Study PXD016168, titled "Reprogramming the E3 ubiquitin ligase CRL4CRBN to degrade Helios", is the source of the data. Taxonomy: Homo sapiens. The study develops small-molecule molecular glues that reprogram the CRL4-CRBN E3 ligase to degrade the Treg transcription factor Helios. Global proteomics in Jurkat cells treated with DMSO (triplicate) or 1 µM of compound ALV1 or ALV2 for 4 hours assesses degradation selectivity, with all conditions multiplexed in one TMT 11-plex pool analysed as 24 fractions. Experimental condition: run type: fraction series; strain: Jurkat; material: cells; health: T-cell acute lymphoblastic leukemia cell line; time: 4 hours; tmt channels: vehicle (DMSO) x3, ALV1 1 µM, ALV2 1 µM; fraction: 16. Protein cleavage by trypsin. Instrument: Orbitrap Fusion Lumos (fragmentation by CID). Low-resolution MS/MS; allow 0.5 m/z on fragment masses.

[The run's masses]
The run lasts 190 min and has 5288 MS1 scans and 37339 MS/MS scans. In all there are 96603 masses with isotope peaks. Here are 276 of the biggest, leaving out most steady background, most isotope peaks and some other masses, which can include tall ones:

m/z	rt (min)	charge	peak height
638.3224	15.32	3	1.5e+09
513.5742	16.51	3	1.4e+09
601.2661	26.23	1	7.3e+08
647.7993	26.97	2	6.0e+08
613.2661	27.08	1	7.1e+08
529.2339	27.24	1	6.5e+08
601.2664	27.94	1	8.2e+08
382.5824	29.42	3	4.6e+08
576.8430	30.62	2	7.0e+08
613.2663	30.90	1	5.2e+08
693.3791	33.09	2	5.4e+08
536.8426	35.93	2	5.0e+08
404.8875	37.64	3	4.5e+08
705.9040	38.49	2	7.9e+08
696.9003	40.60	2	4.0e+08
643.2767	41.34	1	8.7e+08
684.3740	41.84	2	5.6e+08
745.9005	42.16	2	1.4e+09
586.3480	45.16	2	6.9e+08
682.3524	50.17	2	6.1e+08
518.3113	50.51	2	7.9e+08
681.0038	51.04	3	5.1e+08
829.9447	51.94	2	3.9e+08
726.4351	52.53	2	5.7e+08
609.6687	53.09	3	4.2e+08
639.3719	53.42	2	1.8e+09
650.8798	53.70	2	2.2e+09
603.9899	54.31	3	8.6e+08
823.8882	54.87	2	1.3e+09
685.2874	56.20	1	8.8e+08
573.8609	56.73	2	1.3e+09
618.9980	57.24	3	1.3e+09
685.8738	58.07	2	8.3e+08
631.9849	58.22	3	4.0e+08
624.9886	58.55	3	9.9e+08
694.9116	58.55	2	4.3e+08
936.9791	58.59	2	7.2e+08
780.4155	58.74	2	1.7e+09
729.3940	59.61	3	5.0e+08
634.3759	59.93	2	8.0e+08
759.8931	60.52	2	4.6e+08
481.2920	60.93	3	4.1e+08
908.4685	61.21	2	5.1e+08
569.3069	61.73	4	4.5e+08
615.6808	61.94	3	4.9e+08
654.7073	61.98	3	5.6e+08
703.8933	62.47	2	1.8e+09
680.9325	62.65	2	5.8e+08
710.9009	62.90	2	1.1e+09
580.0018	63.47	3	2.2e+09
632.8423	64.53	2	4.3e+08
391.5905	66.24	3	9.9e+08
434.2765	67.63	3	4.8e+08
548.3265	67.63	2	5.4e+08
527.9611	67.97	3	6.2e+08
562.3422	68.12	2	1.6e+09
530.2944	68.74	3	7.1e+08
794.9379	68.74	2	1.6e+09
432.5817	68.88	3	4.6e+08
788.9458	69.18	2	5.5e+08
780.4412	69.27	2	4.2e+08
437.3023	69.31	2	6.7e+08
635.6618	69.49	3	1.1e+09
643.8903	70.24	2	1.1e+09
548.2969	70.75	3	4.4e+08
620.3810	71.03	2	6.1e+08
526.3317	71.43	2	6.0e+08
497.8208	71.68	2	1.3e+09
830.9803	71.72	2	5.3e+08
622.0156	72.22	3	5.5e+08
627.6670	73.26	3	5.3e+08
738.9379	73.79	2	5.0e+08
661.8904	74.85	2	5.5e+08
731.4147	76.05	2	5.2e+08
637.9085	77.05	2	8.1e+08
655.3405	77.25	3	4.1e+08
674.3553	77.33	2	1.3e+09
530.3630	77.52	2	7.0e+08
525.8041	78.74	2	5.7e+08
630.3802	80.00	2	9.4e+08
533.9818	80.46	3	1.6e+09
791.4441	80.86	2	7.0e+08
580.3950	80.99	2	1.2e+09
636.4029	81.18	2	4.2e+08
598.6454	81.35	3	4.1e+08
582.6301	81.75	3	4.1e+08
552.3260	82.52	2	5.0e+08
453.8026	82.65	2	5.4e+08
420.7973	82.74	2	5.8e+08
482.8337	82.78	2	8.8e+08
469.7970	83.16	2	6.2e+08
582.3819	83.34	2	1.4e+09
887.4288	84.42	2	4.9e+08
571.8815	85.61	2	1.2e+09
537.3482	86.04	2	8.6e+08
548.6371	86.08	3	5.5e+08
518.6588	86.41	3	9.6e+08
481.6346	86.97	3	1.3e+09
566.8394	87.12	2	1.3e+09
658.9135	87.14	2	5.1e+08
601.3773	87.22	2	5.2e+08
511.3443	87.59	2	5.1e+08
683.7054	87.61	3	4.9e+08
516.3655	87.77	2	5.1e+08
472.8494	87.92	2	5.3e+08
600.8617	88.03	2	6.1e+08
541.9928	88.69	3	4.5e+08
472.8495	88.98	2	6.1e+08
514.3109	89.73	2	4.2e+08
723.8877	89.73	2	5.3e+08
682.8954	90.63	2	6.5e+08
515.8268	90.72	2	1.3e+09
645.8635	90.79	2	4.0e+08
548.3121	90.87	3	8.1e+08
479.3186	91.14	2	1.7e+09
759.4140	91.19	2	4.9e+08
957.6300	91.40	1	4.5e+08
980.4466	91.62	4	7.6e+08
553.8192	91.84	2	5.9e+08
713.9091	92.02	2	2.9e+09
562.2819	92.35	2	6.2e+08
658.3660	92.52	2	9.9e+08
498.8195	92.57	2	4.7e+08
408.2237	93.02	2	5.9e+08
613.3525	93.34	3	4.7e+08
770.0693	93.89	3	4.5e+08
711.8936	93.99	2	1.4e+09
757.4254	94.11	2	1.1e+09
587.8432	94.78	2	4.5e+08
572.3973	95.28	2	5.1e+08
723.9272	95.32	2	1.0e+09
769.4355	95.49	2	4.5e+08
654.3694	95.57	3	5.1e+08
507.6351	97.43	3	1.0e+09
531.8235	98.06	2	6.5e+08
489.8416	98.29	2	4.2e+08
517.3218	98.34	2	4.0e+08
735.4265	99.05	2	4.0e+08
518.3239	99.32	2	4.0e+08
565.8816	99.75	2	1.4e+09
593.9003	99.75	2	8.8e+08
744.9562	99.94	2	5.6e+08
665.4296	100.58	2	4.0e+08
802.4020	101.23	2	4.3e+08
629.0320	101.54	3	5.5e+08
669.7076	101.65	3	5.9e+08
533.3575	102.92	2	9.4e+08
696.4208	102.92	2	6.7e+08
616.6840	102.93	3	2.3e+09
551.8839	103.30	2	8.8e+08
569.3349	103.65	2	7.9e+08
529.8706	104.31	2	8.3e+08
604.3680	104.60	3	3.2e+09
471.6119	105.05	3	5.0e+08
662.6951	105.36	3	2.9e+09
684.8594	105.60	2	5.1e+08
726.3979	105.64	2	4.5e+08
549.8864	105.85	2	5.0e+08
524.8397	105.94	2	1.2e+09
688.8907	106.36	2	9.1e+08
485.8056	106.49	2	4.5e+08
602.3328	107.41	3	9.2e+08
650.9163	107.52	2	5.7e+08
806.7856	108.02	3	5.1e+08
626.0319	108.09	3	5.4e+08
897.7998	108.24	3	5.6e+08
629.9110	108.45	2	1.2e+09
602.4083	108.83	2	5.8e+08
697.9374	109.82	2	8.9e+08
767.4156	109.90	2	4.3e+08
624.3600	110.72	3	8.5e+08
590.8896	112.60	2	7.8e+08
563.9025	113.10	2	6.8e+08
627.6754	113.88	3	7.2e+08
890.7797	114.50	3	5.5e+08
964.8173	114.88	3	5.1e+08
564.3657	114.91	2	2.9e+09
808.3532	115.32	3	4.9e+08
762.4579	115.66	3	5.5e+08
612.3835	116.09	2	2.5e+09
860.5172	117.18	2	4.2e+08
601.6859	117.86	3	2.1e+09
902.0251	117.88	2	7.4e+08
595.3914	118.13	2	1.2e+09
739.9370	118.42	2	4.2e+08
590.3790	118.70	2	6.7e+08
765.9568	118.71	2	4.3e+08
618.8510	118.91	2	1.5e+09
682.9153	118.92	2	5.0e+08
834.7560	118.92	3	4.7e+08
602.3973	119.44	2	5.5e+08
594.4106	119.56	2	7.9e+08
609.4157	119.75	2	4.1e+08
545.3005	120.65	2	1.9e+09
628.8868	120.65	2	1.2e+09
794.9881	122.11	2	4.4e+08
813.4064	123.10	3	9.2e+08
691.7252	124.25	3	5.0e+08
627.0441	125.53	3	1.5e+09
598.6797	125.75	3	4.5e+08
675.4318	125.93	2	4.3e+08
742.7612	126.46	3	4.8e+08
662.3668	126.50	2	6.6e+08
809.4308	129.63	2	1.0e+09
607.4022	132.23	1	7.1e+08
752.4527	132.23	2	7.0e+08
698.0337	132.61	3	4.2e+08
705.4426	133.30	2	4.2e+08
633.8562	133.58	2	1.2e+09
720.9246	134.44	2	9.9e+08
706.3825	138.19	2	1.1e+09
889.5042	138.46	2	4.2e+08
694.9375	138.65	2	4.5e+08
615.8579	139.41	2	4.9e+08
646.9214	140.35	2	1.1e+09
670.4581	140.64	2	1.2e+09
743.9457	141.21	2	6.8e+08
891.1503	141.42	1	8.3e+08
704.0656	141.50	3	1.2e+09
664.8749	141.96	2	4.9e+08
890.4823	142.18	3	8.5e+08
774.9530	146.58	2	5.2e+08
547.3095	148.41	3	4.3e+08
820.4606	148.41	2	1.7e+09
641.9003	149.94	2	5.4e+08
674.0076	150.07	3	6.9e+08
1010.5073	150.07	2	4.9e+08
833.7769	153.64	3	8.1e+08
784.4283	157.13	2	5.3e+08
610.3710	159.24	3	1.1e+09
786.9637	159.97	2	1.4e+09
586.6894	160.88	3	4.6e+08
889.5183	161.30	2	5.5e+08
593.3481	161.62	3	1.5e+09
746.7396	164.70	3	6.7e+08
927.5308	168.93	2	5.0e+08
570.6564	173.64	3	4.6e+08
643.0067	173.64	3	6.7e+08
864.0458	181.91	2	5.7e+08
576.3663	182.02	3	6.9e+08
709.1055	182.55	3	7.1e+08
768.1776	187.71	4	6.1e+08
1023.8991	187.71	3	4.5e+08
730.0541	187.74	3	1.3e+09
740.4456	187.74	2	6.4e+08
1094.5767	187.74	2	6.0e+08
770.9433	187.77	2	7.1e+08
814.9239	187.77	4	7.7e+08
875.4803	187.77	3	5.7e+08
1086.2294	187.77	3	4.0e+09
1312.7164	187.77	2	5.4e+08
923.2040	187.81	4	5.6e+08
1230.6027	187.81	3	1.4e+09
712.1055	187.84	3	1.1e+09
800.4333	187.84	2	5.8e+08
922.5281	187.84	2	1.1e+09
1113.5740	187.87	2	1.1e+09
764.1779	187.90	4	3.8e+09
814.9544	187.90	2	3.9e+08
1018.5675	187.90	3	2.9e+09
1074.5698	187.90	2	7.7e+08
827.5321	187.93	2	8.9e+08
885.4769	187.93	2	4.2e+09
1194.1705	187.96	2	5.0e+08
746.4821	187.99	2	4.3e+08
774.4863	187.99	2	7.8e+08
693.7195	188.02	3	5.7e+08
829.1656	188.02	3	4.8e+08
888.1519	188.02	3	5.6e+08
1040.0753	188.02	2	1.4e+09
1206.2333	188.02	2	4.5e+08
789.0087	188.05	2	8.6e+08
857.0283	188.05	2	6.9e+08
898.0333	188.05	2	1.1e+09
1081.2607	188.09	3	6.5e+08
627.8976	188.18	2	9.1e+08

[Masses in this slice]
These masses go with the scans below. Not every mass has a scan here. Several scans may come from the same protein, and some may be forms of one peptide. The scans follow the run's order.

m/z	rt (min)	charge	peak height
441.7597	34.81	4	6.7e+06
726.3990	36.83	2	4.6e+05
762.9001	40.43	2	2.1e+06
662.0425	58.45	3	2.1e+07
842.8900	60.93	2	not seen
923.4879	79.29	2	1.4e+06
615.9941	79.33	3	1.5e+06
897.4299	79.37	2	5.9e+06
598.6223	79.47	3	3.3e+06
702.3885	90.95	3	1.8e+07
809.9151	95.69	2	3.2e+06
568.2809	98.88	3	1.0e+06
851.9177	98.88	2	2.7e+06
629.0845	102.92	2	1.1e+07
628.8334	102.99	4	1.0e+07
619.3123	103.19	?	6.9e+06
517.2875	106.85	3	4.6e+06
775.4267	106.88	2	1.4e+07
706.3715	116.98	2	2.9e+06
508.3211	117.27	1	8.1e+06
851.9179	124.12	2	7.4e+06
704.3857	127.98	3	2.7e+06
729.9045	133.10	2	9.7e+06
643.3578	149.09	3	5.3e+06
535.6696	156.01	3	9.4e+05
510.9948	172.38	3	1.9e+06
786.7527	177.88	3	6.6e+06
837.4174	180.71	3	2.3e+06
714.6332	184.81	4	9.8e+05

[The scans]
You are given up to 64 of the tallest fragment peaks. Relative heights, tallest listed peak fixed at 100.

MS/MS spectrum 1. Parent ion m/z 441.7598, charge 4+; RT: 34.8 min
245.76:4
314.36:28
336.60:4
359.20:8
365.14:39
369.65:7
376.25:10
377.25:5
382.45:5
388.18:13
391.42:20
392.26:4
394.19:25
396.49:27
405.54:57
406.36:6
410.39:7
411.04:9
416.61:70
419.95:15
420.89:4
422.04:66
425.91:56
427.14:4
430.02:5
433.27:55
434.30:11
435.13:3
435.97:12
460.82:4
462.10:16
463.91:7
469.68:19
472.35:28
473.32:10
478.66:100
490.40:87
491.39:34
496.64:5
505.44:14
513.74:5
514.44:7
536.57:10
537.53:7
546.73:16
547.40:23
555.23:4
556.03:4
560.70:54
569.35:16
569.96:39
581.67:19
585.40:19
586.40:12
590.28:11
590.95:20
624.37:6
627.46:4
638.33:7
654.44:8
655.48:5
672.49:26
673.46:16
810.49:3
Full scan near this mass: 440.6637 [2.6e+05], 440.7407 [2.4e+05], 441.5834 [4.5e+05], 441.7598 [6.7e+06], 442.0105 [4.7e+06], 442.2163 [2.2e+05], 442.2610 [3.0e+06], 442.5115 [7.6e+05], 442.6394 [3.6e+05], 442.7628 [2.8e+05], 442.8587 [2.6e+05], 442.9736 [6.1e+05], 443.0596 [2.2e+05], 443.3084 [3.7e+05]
Peaks accounted for:
376.25 y1
433.27 y2
490.40 y3
245.76 y3 2+
627.46 y4
314.36 y4 2+
422.04 y6 2+
478.66 y7 2+
546.73 y8 2+
365.14 y8 3+
590.28 y9 2+
394.19 y9 3+
472.35 b2
585.40 b3
672.49 b4
405.54 b5 2+
462.10 b6 2+
505.44 b7 2+
569.35 b8 2+
654.44 b4-H2O
434.30 y2 isotope
491.39 y3 isotope
Possible peptides:
  [TMT6plex]-EIISHISQHGGK[TMT6plex] (99%)

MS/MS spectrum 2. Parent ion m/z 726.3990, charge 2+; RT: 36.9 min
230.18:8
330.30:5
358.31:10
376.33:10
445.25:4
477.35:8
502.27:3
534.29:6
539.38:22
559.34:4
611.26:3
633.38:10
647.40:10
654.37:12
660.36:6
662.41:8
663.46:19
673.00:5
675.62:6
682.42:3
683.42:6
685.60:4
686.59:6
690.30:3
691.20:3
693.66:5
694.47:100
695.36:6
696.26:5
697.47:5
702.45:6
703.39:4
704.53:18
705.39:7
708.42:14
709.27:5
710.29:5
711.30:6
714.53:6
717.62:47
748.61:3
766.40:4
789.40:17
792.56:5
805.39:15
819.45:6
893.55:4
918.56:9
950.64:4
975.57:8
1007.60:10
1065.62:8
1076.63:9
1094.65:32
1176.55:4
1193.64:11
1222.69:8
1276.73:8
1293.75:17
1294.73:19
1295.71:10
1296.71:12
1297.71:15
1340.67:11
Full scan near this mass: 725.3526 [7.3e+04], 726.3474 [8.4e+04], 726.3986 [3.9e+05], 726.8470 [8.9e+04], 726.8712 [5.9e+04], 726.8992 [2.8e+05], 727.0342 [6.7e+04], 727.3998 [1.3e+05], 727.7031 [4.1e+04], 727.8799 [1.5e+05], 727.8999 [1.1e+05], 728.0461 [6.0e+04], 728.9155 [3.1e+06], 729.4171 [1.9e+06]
Peaks accounted for:
376.33 y1
477.35 y2
663.46 y3
792.56 y4
893.55 y5
950.64 y6
1007.60 y7
1094.65 y8
358.31 b1
445.25 b2
502.27 b3
559.34 b4
660.36 b5
789.40 b6
975.57 b7
330.30 a1
1076.63 b8 or y8-H2O
717.62 parent-H2O 2+
Possible peptides:
  [TMT6plex]-QSGGTEWTK[TMT6plex] (99%)

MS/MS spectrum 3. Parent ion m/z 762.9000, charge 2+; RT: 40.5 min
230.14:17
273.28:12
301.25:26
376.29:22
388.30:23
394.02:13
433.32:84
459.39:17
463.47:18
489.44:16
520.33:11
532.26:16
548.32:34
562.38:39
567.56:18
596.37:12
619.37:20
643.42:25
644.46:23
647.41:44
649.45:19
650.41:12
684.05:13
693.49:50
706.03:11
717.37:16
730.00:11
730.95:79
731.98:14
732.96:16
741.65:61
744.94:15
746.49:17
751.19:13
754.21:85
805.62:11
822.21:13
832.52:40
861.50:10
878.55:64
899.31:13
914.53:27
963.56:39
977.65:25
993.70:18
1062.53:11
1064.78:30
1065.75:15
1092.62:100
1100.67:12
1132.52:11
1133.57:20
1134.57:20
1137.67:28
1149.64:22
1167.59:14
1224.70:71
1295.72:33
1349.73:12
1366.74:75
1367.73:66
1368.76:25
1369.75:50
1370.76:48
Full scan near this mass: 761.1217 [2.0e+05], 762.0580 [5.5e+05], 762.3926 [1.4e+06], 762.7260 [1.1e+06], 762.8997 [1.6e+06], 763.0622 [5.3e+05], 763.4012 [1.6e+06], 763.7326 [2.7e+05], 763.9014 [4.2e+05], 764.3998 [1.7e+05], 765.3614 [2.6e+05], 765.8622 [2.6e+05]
Peaks accounted for:
376.29 y1
433.32 y2
562.38 y3
693.49 y4
878.55 y6
977.65 y7
489.44 y7 2+
1137.67 y8
1224.70 y9
301.25 b1
388.30 b2
548.32 b3
647.41 b4
832.52 b6
963.56 b7
1092.62 b8
1149.64 b9
746.49 y5-H2O
861.50 y6-NH3
1132.52 b9-NH3
273.28 a1
520.33 a3
619.37 a4
754.21 parent-H2O 2+
Possible peptides:
  [TMT6plex]-ASC[Carbamidomethyl]VNAMEGK[TMT6plex] (99%)

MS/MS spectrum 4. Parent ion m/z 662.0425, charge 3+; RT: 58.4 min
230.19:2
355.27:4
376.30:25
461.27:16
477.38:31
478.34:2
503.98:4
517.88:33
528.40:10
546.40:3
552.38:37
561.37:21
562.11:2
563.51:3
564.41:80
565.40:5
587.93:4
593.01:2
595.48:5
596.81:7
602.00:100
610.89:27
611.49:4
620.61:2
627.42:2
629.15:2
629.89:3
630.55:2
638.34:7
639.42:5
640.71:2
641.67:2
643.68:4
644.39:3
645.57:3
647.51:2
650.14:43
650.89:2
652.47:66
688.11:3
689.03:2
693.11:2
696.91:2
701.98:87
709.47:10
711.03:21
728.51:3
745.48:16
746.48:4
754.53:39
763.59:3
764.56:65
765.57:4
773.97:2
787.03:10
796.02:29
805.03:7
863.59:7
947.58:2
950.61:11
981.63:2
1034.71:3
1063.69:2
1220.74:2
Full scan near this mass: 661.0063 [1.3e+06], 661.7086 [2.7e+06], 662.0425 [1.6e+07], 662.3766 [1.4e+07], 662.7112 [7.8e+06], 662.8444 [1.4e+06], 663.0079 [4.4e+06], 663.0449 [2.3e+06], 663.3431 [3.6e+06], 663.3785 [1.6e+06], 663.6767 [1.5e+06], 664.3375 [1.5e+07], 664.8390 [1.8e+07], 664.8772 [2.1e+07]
Peaks accounted for:
376.30 y1
477.38 y2
564.41 y3
764.56 y5
863.59 y6
950.61 y7
1063.69 y8
638.34 y10 2+
595.48 b3
709.47 b4
355.27 b4 2+
461.27 b6 2+
1034.71 b7
517.88 b7 2+
561.37 b8 2+
1220.74 b9
610.89 b9 2+
711.03 b11 2+
754.53 b12 2+
805.03 b13 2+
546.40 y3-H2O
552.38 b8-H2O 2+
602.00 b9-H2O 2+
652.47 b10-H2O 2+
701.98 b11-H2O 2+
745.48 b12-H2O 2+
796.02 b13-H2O 2+
478.34 y2 isotope
565.40 y3 isotope
765.57 y5 isotope
Possible peptides:
  [TMT6plex]-VEHNPDLSVTVSTK[TMT6plex] (99%)

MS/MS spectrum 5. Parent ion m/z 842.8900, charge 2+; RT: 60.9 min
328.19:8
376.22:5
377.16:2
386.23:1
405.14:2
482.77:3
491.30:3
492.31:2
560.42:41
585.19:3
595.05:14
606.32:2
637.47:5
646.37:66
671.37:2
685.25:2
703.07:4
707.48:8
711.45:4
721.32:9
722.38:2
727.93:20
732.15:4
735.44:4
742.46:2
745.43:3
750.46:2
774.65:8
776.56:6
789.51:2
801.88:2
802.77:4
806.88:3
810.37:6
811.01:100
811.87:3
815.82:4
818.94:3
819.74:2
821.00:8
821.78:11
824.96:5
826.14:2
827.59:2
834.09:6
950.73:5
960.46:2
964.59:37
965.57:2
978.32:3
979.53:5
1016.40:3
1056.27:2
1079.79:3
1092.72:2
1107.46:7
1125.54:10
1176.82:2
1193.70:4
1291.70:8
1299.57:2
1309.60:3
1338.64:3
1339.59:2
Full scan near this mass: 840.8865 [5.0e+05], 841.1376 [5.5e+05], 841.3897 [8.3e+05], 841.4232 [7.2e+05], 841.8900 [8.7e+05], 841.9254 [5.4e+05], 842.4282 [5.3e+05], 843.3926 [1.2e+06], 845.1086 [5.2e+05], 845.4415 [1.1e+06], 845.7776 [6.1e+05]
Peaks accounted for:
560.42 y3
707.48 y4
964.59 y6
482.77 y6 2+
1291.70 y9
646.37 y9 2+
727.93 y10 2+
491.30 b4
606.32 b5
721.32 b6
978.32 b8
1125.54 b9
1309.60 b11
376.22 b3-H2O
1107.46 b9-H2O
834.09 parent-H2O 2+
377.16 b3-H2O isotope
722.38 b6 isotope
965.57 y6 isotope
Possible peptides:
  ETYPDDPC[Carbamidomethyl]FPSK[TMT6plex] (99%)

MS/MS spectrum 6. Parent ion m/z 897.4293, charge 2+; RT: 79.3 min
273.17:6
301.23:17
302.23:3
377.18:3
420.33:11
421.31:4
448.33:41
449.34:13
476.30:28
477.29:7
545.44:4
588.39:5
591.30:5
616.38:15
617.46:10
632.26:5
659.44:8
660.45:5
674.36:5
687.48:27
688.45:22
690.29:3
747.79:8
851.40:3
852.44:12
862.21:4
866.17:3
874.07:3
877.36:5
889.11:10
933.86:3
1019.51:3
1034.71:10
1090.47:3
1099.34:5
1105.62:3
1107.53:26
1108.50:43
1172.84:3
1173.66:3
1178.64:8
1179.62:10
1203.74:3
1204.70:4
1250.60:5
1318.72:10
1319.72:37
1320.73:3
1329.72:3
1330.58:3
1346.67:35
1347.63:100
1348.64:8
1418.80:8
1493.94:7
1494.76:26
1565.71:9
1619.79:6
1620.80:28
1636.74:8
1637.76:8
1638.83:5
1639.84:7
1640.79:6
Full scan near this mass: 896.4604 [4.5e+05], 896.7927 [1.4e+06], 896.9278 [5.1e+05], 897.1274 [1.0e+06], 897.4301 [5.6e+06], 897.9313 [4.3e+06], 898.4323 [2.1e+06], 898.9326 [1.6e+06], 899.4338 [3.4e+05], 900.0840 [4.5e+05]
Peaks accounted for:
377.18 y3
476.30 y4
591.30 y5
690.29 y6
1107.53 y9
1178.64 y10
1346.67 y12
301.23 b1
448.33 b2
545.44 b3
616.38 b4
687.48 b5
1203.74 b9
1318.72 b10
1619.79 b13
1090.47 y9-NH3
1329.72 y12-NH3
420.33 a2
588.39 a4
659.44 a5
449.34 b2 isotope
477.29 y4 isotope
1330.58 y12-NH3 isotope
Possible peptides:
  [TMT6plex]-AFPAAPC[Carbamidomethyl]C[Carbamidomethyl]VDVSDR (99%)

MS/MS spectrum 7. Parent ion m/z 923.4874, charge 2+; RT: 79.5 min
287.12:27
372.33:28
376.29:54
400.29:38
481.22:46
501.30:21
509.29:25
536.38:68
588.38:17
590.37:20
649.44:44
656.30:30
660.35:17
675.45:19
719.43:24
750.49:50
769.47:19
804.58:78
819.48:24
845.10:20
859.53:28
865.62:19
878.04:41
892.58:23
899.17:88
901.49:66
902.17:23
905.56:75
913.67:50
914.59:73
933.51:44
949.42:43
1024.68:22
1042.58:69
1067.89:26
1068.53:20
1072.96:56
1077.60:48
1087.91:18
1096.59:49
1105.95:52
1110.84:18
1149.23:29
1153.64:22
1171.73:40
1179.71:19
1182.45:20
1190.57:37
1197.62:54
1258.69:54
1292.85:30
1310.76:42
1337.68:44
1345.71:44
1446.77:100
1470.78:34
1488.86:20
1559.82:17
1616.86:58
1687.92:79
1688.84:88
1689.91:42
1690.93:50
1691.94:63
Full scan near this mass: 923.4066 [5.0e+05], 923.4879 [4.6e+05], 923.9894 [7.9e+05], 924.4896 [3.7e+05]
Peaks accounted for:
376.29 y1
536.38 y2
649.44 y3
750.49 y4
913.67 y5
1042.58 y6
1171.73 y7
1258.69 y8
1345.71 y9
1446.77 y10
1559.82 y11
287.12 b1
400.29 b2
501.30 b3
588.38 b4
675.45 b5
804.58 b6
933.51 b7
1096.59 b8
1197.62 b9
1310.76 b10
1470.78 b11
1153.64 y7-H2O
1179.71 b9-H2O
1292.85 b10-H2O
372.33 a2
914.59 parent-H2O 2+
Possible peptides:
  [TMT6plex]-GITSSEEYTLC[Carbamidomethyl]K[TMT6plex] (99%)

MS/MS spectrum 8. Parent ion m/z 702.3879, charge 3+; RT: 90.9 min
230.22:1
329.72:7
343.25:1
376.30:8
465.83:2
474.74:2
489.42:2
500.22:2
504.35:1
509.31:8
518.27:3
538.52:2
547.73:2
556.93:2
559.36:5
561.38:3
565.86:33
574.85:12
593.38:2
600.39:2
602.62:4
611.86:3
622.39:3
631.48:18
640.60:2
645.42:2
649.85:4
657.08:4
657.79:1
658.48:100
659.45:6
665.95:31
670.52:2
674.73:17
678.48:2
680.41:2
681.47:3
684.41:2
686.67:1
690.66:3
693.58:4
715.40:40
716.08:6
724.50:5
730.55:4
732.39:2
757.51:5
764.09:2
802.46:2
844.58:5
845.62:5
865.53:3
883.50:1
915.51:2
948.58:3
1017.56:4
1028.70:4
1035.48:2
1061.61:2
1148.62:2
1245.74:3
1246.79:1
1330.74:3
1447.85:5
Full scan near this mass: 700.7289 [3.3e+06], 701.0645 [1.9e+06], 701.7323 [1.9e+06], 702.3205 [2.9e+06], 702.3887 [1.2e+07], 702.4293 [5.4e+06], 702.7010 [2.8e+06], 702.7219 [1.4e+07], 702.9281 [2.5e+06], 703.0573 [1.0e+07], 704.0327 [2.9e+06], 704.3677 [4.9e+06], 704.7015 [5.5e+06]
Peaks accounted for:
376.30 y1
504.35 y2
561.38 y3
658.48 y4
329.72 y4 2+
757.51 y5
844.58 y6
645.42 b5
732.39 b6
948.58 b8
474.74 b8 2+
1035.48 b9
518.27 b9 2+
1148.62 b10
574.85 b10 2+
631.48 b11 2+
674.73 b12 2+
1447.85 b13
724.50 b13 2+
865.53 b16 2+
678.48 y11-H2O 2+
1017.56 b9-H2O
509.31 b9-H2O 2+
565.86 b10-H2O 2+
622.39 b11-H2O 2+
1330.74 b12-H2O
665.95 b12-H2O 2+
715.40 b13-H2O 2+
659.45 y4 isotope
Possible peptides:
  [TMT6plex]-ASEGASSESLLSVPGQK[TMT6plex] (99%)

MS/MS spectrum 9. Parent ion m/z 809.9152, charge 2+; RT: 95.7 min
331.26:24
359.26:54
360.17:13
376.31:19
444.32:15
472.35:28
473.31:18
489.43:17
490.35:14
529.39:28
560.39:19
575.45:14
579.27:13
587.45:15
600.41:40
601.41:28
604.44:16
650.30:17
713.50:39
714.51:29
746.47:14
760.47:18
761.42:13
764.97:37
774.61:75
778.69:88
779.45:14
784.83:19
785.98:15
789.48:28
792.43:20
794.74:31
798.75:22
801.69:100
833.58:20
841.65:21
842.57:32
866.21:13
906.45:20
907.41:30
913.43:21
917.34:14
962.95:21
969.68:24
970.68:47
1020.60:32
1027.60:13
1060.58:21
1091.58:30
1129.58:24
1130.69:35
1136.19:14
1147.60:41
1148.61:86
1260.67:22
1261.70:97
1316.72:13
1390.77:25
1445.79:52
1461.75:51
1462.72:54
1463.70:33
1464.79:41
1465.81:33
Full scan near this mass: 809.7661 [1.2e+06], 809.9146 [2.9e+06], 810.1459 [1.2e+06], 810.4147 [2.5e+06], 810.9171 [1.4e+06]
Peaks accounted for:
650.30 y4
906.45 y6
1147.60 y9
1260.67 y10
359.26 b1
472.35 b2
529.39 b3
600.41 b4
713.50 b5
841.65 b6
969.68 b7
331.26 a1
444.32 a2
1129.58 b8 or y9-H2O
360.17 b1 isotope
Possible peptides:
  [TMT6plex]-ELGALQQC[Carbamidomethyl]WER (99%)

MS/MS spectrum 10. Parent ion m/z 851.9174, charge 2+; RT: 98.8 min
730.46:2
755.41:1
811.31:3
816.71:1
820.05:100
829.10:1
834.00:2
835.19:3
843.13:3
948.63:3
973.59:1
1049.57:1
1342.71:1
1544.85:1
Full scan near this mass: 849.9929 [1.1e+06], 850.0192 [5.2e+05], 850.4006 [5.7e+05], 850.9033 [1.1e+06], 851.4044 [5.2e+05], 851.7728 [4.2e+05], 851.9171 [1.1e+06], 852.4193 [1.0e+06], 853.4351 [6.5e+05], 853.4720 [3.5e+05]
Peaks accounted for:
755.41 y6
1342.71 y11
948.63 b6
1049.57 b7
843.13 parent-H2O 2+
Possible peptides:
  [TMT6plex]-MSC[Carbamidomethyl]NLITGM[Oxidation]FQR (90%)

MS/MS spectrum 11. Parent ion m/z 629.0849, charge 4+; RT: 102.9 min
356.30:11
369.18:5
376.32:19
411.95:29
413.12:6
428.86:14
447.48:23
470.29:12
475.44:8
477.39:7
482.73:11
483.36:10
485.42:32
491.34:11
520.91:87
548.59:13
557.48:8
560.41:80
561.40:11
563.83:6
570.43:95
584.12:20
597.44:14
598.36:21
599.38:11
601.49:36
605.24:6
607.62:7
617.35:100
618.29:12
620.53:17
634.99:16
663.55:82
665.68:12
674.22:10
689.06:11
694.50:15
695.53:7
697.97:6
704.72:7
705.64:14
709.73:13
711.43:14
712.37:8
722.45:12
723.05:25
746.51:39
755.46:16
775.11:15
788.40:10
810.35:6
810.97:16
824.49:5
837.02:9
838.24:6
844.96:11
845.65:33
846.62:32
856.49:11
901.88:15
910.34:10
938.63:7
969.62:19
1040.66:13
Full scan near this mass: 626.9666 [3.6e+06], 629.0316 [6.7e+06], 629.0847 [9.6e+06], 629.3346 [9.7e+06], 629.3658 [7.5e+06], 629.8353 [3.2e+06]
Peaks accounted for:
369.18 y3
470.29 y4
598.36 y5
711.43 y6
356.30 y6 2+
824.49 y7
938.63 y8
674.22 y11 2+
709.73 y12 2+
775.11 y13 2+
810.35 y14 2+
910.34 y16 2+
557.48 b3
694.50 b4
411.95 b5 2+
447.48 b6 2+
548.59 b8 2+
665.68 b10 2+
722.45 b11 2+
788.40 b12 2+
844.96 b13 2+
695.53 b4 isotope
712.37 y6 isotope
Possible peptides:
  [TMT6plex]-IITHQAAMAYNMNLLQTHGR isolated at M+1 (95%)

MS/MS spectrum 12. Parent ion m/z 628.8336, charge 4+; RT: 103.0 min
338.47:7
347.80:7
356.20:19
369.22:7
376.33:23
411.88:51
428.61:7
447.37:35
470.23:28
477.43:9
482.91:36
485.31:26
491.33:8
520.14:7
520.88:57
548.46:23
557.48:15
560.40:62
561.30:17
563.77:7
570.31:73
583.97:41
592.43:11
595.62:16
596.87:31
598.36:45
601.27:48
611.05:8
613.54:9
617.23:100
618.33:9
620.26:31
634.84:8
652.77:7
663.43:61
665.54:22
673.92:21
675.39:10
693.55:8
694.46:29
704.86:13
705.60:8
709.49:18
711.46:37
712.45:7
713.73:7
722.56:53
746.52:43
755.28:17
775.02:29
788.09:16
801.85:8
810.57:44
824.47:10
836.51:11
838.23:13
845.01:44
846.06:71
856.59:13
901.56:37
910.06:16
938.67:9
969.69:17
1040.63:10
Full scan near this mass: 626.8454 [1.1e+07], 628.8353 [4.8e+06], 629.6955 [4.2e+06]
Peaks accounted for:
369.22 y3
470.23 y4
598.36 y5
711.46 y6
356.20 y6 2+
824.47 y7
938.67 y8
592.43 y10 2+
673.92 y11 2+
709.49 y12 2+
775.02 y13 2+
810.57 y14 2+
846.06 y15 2+
910.06 y16 2+
652.77 y17 3+
557.48 b3
694.46 b4
347.80 b4 2+
411.88 b5 2+
447.37 b6 2+
482.91 b7 2+
548.46 b8 2+
583.97 b9 2+
722.56 b11 2+
788.09 b12 2+
845.01 b13 2+
901.56 b14 2+
693.55 y6-H2O
969.69 y17-H2O 2+
712.45 y6 isotope
Possible peptides:
  [TMT6plex]-IITHQAAMAYNMNLLQTHGR (99%)

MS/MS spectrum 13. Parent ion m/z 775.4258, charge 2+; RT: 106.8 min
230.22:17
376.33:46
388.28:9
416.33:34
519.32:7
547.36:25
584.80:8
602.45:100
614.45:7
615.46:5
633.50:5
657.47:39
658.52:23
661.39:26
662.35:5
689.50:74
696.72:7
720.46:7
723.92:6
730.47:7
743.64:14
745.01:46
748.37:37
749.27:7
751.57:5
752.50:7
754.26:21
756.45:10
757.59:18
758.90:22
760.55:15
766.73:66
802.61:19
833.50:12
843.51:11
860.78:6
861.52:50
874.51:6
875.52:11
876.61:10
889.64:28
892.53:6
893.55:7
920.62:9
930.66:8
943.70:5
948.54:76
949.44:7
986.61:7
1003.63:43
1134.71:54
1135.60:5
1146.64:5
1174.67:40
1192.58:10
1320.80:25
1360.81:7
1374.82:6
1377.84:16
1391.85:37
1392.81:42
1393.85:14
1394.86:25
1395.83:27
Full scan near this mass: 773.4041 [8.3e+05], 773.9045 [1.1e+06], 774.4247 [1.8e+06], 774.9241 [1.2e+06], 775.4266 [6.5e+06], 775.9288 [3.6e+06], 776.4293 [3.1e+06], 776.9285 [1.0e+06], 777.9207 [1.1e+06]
Peaks accounted for:
376.33 y1
602.45 y3
689.50 y4
802.61 y5
889.64 y6
1003.63 y7
1134.71 y8
416.33 b1
547.36 b2
661.39 b3
748.37 b4
861.52 b5
948.54 b6
1174.67 b8
986.61 y7-NH3
730.47 b4-H2O
843.51 b5-H2O
930.66 b6-H2O
388.28 a1
519.32 a2
633.50 a3
720.46 a4
833.50 a5
1146.64 a8
766.73 parent-H2O 2+
662.35 b3 isotope
749.27 b4 isotope
949.44 b6 isotope
1135.60 y8 isotope
Possible peptides:
  [TMT6plex]-WMNSLSPEK[TMT6plex] (99%)

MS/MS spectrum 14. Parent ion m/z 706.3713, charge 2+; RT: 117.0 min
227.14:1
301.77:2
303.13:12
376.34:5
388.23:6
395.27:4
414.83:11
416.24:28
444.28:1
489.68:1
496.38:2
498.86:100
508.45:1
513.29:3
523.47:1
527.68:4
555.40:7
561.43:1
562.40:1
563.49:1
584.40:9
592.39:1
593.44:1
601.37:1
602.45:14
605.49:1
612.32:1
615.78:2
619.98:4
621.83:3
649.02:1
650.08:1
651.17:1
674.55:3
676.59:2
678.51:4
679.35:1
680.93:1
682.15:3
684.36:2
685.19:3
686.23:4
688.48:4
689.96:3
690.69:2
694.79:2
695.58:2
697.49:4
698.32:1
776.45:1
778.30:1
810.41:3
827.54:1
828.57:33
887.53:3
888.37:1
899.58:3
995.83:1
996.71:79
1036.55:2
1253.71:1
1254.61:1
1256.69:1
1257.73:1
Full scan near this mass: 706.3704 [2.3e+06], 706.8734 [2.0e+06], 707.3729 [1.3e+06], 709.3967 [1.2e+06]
Peaks accounted for:
376.34 y1
602.45 y3
828.57 y5
414.83 y5 2+
899.58 y6
996.71 y7
498.86 y7 2+
555.40 y8 2+
619.98 y9 2+
303.13 b2
416.24 b3
513.29 b4
810.41 b7
1036.55 b9
388.23 a3
584.40 b5 or y3-H2O
697.49 parent-H2O 2+
Possible peptides:
  [Acetyl]-MEIPAPEPEK[TMT6plex] (99%)

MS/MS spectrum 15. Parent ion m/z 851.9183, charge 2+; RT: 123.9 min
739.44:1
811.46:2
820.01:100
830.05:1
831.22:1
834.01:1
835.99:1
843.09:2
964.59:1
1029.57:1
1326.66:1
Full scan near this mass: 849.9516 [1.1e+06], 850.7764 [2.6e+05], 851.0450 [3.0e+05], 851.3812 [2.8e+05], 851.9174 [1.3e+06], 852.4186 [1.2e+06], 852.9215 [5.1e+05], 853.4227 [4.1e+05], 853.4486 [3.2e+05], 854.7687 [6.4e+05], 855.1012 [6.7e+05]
Peaks accounted for:
964.59 b6
Possible peptides:
  [TMT6plex]-M[Oxidation]SC[Carbamidomethyl]NLITGMFQR (60%)

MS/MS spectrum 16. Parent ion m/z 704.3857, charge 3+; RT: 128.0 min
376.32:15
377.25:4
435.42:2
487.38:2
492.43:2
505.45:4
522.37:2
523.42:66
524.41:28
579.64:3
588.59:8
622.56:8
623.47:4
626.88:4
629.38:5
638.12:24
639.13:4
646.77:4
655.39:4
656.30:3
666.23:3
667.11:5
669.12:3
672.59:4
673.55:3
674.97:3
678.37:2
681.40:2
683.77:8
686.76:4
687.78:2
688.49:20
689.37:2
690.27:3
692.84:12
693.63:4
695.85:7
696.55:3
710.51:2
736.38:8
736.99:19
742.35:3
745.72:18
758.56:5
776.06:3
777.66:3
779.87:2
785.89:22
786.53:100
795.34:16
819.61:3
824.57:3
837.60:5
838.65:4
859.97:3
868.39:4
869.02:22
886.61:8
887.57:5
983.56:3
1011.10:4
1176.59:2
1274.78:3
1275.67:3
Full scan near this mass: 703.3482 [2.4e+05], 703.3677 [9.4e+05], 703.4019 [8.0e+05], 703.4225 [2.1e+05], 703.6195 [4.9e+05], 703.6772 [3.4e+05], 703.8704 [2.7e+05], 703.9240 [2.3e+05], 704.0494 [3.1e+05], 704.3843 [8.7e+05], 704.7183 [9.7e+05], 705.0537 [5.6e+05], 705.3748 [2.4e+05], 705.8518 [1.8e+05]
Peaks accounted for:
376.32 y1
523.42 y2
622.56 y3
837.60 y5
629.38 b4
886.61 b7
1274.78 b11
638.12 b11 2+
745.72 b13 2+
795.34 b14 2+
505.45 y2-H2O
819.61 y5-H2O
692.84 b12-H2O 2+
736.38 b13-H2O 2+
785.89 b14-H2O 2+
377.25 y1 isotope
524.41 y2 isotope
623.47 y3 isotope
887.57 b7 isotope
1275.67 b11 isotope
Possible peptides:
  [TMT6plex]-EGVNASVSSDVQSVFK[TMT6plex] (90%)

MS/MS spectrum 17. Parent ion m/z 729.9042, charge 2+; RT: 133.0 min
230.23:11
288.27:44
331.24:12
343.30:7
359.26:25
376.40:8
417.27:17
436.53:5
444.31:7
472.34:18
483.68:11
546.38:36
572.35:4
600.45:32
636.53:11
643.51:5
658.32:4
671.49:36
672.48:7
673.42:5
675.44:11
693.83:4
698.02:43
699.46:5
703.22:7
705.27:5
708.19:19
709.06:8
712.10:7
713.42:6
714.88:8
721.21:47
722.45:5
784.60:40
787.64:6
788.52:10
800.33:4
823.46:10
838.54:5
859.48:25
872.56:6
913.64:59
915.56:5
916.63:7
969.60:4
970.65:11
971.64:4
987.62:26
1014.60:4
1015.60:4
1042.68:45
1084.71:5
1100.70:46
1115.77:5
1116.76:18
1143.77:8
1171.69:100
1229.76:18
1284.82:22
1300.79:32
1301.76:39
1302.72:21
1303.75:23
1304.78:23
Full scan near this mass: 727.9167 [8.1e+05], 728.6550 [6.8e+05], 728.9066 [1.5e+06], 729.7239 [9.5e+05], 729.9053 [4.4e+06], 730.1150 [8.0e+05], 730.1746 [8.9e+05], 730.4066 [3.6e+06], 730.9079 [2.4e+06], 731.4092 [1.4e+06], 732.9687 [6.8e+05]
Peaks accounted for:
288.27 y2
417.27 y3
546.38 y4
675.44 y5
788.52 y6
859.48 y7
987.62 y8
1100.70 y9
359.26 b1
472.34 b2
600.45 b3
671.49 b4
784.60 b5
913.64 b6
1042.68 b7
1171.69 b8
1284.82 b9
658.32 y5-NH3
969.60 y8-H2O
970.65 y8-NH3
331.24 a1
444.31 a2
572.35 a3
643.51 a4
1014.60 a7
1143.77 a8
721.21 parent-H2O 2+
672.48 b4 isotope
971.64 y8-NH3 isotope
Possible peptides:
  [TMT6plex]-ELQALEEELR (99%)

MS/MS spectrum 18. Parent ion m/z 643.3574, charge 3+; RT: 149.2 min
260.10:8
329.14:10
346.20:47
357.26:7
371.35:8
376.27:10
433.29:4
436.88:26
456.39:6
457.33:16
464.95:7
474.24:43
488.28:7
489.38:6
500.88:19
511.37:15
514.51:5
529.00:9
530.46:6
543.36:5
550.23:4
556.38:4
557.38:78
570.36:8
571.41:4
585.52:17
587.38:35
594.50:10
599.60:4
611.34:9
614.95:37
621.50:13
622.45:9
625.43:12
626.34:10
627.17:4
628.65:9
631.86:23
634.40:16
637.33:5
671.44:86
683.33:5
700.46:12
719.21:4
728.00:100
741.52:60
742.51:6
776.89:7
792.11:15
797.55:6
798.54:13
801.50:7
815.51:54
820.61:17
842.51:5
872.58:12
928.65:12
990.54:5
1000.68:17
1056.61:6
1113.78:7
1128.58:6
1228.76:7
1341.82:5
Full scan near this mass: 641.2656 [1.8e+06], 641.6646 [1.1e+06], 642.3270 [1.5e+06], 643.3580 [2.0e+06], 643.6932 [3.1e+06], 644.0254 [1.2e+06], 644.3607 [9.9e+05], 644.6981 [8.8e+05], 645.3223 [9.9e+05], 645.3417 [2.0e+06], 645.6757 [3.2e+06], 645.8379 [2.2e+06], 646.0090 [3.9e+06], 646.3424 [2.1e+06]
Peaks accounted for:
346.20 y3
474.24 y4
587.38 y5
700.46 y6
815.51 y7
928.65 y8
464.95 y8 2+
1056.61 y9
529.00 y9 2+
594.50 y10 2+
457.33 b2
514.51 b3
741.52 b6
371.35 b6 2+
872.58 b7
436.88 b7 2+
1000.68 b8
500.88 b8 2+
1113.78 b9
557.38 b9 2+
1228.76 b10
614.95 b10 2+
1341.82 b11
671.44 b11 2+
728.00 b12 2+
792.11 b13 2+
820.61 b14 2+
329.14 y3-NH3
570.36 y5-NH3
797.55 y7-H2O
798.54 y7-NH3
625.43 b5-NH3
719.21 b12-H2O 2+
585.52 b4 or y10-H2O 2+
571.41 y5-NH3 isotope
742.51 b6 isotope
Possible peptides:
  [TMT6plex]-NIGAGVMQIDIIQGNR (99%)

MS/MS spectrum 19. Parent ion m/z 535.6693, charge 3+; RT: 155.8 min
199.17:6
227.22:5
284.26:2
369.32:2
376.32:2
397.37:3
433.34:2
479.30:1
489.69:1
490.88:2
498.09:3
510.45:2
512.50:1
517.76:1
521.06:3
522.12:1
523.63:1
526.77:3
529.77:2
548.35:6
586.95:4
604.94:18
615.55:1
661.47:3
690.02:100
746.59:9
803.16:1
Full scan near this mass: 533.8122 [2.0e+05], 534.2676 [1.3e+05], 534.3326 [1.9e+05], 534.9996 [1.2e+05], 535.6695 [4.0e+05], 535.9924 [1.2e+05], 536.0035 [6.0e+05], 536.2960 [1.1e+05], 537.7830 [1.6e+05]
Peaks accounted for:
746.59 y4
490.88 y6 2+
548.35 y7 2+
604.94 y8 2+
661.47 y9 2+
690.02 y10 2+
498.09 y11 3+
227.22 b2
284.26 b3
397.37 b4
510.45 b5
369.32 a4
Possible peptides:
  ILGLLDAYLK[TMT6plex]TR (99%)

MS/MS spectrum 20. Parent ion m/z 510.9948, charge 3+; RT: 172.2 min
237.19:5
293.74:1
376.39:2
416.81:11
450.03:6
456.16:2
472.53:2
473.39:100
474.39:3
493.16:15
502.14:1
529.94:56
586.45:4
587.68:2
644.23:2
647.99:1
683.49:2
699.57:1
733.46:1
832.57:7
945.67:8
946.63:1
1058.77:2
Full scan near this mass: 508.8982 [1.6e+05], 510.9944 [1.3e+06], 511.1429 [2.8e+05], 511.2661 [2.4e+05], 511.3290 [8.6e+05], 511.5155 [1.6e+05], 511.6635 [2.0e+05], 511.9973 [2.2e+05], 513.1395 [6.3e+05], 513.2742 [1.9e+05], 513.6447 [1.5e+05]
Peaks accounted for:
376.39 y1
473.39 y2
237.19 y2 2+
586.45 y3
699.57 y4
733.46 b5
832.57 b6
416.81 b6 2+
945.67 b7
1058.77 b8
529.94 b8 2+
474.39 y2 isotope
946.63 b7 isotope
Possible peptides:
  [TMT6plex]-TTIGMVLLPK[TMT6plex] (90%)

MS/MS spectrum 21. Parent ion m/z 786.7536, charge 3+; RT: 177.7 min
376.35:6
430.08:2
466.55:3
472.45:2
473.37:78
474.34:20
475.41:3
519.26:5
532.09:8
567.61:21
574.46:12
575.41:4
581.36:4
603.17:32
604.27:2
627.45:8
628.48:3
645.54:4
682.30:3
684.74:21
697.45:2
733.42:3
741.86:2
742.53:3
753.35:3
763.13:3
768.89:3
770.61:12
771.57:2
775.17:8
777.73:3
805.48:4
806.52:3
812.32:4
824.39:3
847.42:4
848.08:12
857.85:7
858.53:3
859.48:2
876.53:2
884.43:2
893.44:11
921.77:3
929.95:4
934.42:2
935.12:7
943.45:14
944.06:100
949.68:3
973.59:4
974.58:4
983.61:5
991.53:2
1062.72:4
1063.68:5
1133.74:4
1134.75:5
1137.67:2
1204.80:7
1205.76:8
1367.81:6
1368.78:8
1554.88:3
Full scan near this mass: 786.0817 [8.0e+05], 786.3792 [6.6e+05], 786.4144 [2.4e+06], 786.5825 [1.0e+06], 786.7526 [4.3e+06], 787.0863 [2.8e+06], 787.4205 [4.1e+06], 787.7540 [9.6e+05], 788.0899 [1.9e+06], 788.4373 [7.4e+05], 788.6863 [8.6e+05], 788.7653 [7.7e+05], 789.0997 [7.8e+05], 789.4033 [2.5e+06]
Peaks accounted for:
376.35 y1
473.37 y2
574.46 y3
645.54 y4
876.53 y6
991.53 y7
581.36 b3
949.68 b7
1062.72 b8
1133.74 b9
567.61 b9 2+
1204.80 b10
603.17 b10 2+
1367.81 b11
684.74 b11 2+
741.86 b12 2+
943.45 b16 2+
627.45 y4-H2O
858.53 y6-H2O
973.59 y7-H2O
1137.67 y8-NH3
474.34 y2 isotope
575.41 y3 isotope
Possible peptides:
  [TMT6plex]-YSTPASLLAAYDAC[Carbamidomethyl]ATPK[TMT6plex] (99%)

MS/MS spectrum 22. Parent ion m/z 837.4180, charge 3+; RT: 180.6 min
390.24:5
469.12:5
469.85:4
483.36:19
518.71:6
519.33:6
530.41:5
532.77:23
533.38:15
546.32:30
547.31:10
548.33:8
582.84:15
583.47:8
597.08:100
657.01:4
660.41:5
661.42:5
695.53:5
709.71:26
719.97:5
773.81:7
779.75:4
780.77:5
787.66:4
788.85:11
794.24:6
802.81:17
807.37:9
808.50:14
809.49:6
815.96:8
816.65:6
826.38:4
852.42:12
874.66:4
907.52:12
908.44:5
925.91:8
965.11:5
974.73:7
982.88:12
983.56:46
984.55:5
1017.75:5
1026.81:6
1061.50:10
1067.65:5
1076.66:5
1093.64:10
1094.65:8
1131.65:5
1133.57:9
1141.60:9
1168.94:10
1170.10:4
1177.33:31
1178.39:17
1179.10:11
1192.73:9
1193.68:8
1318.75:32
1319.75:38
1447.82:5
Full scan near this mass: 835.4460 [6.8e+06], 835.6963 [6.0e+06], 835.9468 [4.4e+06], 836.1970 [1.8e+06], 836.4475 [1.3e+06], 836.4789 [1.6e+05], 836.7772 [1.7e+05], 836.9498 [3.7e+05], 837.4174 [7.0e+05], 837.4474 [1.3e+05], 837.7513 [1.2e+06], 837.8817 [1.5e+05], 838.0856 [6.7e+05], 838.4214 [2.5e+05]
Peaks accounted for: nothing assigned
Possible peptides: no confident match

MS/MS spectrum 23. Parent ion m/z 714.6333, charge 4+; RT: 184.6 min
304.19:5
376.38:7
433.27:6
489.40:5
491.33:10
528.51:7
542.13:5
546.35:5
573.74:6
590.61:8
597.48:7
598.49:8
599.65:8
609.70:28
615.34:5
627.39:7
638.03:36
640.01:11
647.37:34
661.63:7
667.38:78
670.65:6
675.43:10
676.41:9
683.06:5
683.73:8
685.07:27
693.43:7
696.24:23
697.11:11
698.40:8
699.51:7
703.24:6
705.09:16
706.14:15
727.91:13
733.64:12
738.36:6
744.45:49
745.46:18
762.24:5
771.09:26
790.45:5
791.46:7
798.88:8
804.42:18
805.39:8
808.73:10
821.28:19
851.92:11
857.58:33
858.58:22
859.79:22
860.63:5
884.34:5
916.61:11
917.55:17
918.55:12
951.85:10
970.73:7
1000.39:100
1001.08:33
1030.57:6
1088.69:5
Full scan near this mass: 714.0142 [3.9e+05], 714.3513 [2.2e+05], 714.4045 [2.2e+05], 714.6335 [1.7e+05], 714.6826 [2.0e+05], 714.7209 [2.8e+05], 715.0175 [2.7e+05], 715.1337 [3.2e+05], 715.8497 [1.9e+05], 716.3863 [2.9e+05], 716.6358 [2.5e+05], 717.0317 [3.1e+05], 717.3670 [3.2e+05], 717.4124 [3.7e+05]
Peaks accounted for:
304.19 y2
433.27 y3
546.35 y4
675.43 y5
804.42 y6
917.55 y7
1030.57 y8
733.64 y12 2+
859.79 y14 2+
951.85 y16 2+
1000.39 y17 2+
667.38 y17 3+
705.09 y18 3+
615.34 b4
744.45 b5
857.58 b6
696.24 b11 2+
821.28 b13 2+
609.70 b15 3+
647.37 b16 3+
685.07 b17 3+
727.91 b18 3+
597.48 b4-H2O
598.49 b4-NH3
771.09 b19 3+ or y20-H2O 3+
808.73 b20 3+ or y21-H2O 3+
745.46 b5 isotope
805.39 y6 isotope
858.58 b6 isotope
918.55 y7 isotope
Possible peptides:
  [TMT6plex]-QGLSELPAIHDLHQGILEELEER (99%)

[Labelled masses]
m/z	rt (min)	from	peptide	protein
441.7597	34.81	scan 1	[TMT6plex]-EIISHISQHGGK[TMT6plex]	SMCHD1
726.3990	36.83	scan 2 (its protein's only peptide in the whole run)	[TMT6plex]-QSGGTEWTK[TMT6plex]	DMTF1 (rests on one peptide)
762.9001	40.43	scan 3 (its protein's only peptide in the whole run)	[TMT6plex]-ASC[Carbamidomethyl]VNAMEGK[TMT6plex]	RHOH (rests on one peptide)
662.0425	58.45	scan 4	[TMT6plex]-VEHNPDLSVTVSTK[TMT6plex]	HELZ
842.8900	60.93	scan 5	ETYPDDPC[Carbamidomethyl]FPSK[TMT6plex]	SMCHD1
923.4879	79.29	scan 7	[TMT6plex]-GITSSEEYTLC[Carbamidomethyl]K[TMT6plex]	HELZ
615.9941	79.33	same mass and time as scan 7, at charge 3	[TMT6plex]-GITSSEEYTLC[Carbamidomethyl]K[TMT6plex]	HELZ
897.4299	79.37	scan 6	[TMT6plex]-AFPAAPC[Carbamidomethyl]C[Carbamidomethyl]VDVSDR	MCM3AP
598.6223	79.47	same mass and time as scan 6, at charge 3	[TMT6plex]-AFPAAPC[Carbamidomethyl]C[Carbamidomethyl]VDVSDR	MCM3AP
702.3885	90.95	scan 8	[TMT6plex]-ASEGASSESLLSVPGQK[TMT6plex]	DMXL2
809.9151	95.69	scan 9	[TMT6plex]-ELGALQQC[Carbamidomethyl]WER	TEDC1
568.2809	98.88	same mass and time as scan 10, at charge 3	[TMT6plex]-MSC[Carbamidomethyl]NLITGM[Oxidation]FQR	EEF1G
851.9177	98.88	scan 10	[TMT6plex]-MSC[Carbamidomethyl]NLITGM[Oxidation]FQR	EEF1G
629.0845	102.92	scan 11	[TMT6plex]-IITHQAAMAYNMNLLQTHGR isolated at M+1	HELZ
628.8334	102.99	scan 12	[TMT6plex]-IITHQAAMAYNMNLLQTHGR	HELZ
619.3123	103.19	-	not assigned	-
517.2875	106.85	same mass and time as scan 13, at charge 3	[TMT6plex]-WMNSLSPEK[TMT6plex]	HELZ
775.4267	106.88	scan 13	[TMT6plex]-WMNSLSPEK[TMT6plex]	HELZ
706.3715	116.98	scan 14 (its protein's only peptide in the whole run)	[Acetyl]-MEIPAPEPEK[TMT6plex]	ZNF74 (rests on one peptide)
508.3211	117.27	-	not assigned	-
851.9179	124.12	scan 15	[TMT6plex]-M[Oxidation]SC[Carbamidomethyl]NLITGMFQR (uncertain)	EEF1G, if the peptide is right
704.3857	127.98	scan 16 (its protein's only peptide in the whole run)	[TMT6plex]-EGVNASVSSDVQSVFK[TMT6plex]	CACTIN (rests on one peptide)
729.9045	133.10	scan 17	[TMT6plex]-ELQALEEELR	TEDC1
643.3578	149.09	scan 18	[TMT6plex]-NIGAGVMQIDIIQGNR	DMXL2
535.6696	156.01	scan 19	ILGLLDAYLK[TMT6plex]TR	EEF1G
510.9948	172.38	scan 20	[TMT6plex]-TTIGMVLLPK[TMT6plex]	-
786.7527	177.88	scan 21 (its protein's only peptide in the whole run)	[TMT6plex]-YSTPASLLAAYDAC[Carbamidomethyl]ATPK[TMT6plex]	MUS81 (rests on one peptide)
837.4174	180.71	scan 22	not assigned	-
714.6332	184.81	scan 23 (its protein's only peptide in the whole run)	[TMT6plex]-QGLSELPAIHDLHQGILEELEER	FGD5 (rests on one peptide)

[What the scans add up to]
- Scans 1 and 5: 2 peptides of Structural maintenance of chromosomes flexible hinge domain-containing protein 1 (SMCHD1, A6NHR9). These scans cover residues 437-448 and 760-771 of its 2005 residues.
- Scans 4, 7, 11, 12 and 13: 4 peptides of Probable helicase with zinc finger domain (HELZ, P42694). These scans cover residues 174-185, 243-251, 262-275 and 1226-1245 of its 1942 residues.
- Scans 8 and 18: 2 peptides of DmX-like protein 2 (DMXL2, Q8TDJ6). These scans cover residues 924-940 and 2992-3007 of its 3036 residues.
- Scans 9 and 17: 2 peptides of Tubulin epsilon and delta complex protein 1 (TEDC1, Q86SX3). These scans cover residues 364-373 and 410-420 of its 495 residues.
- Scans 10 and 19: 2 peptides of Elongation factor 1-gamma (EEF1G, P26641). These scans cover residues 138-149 and 337-348 of its 437 residues. Scan 15 may belong here too.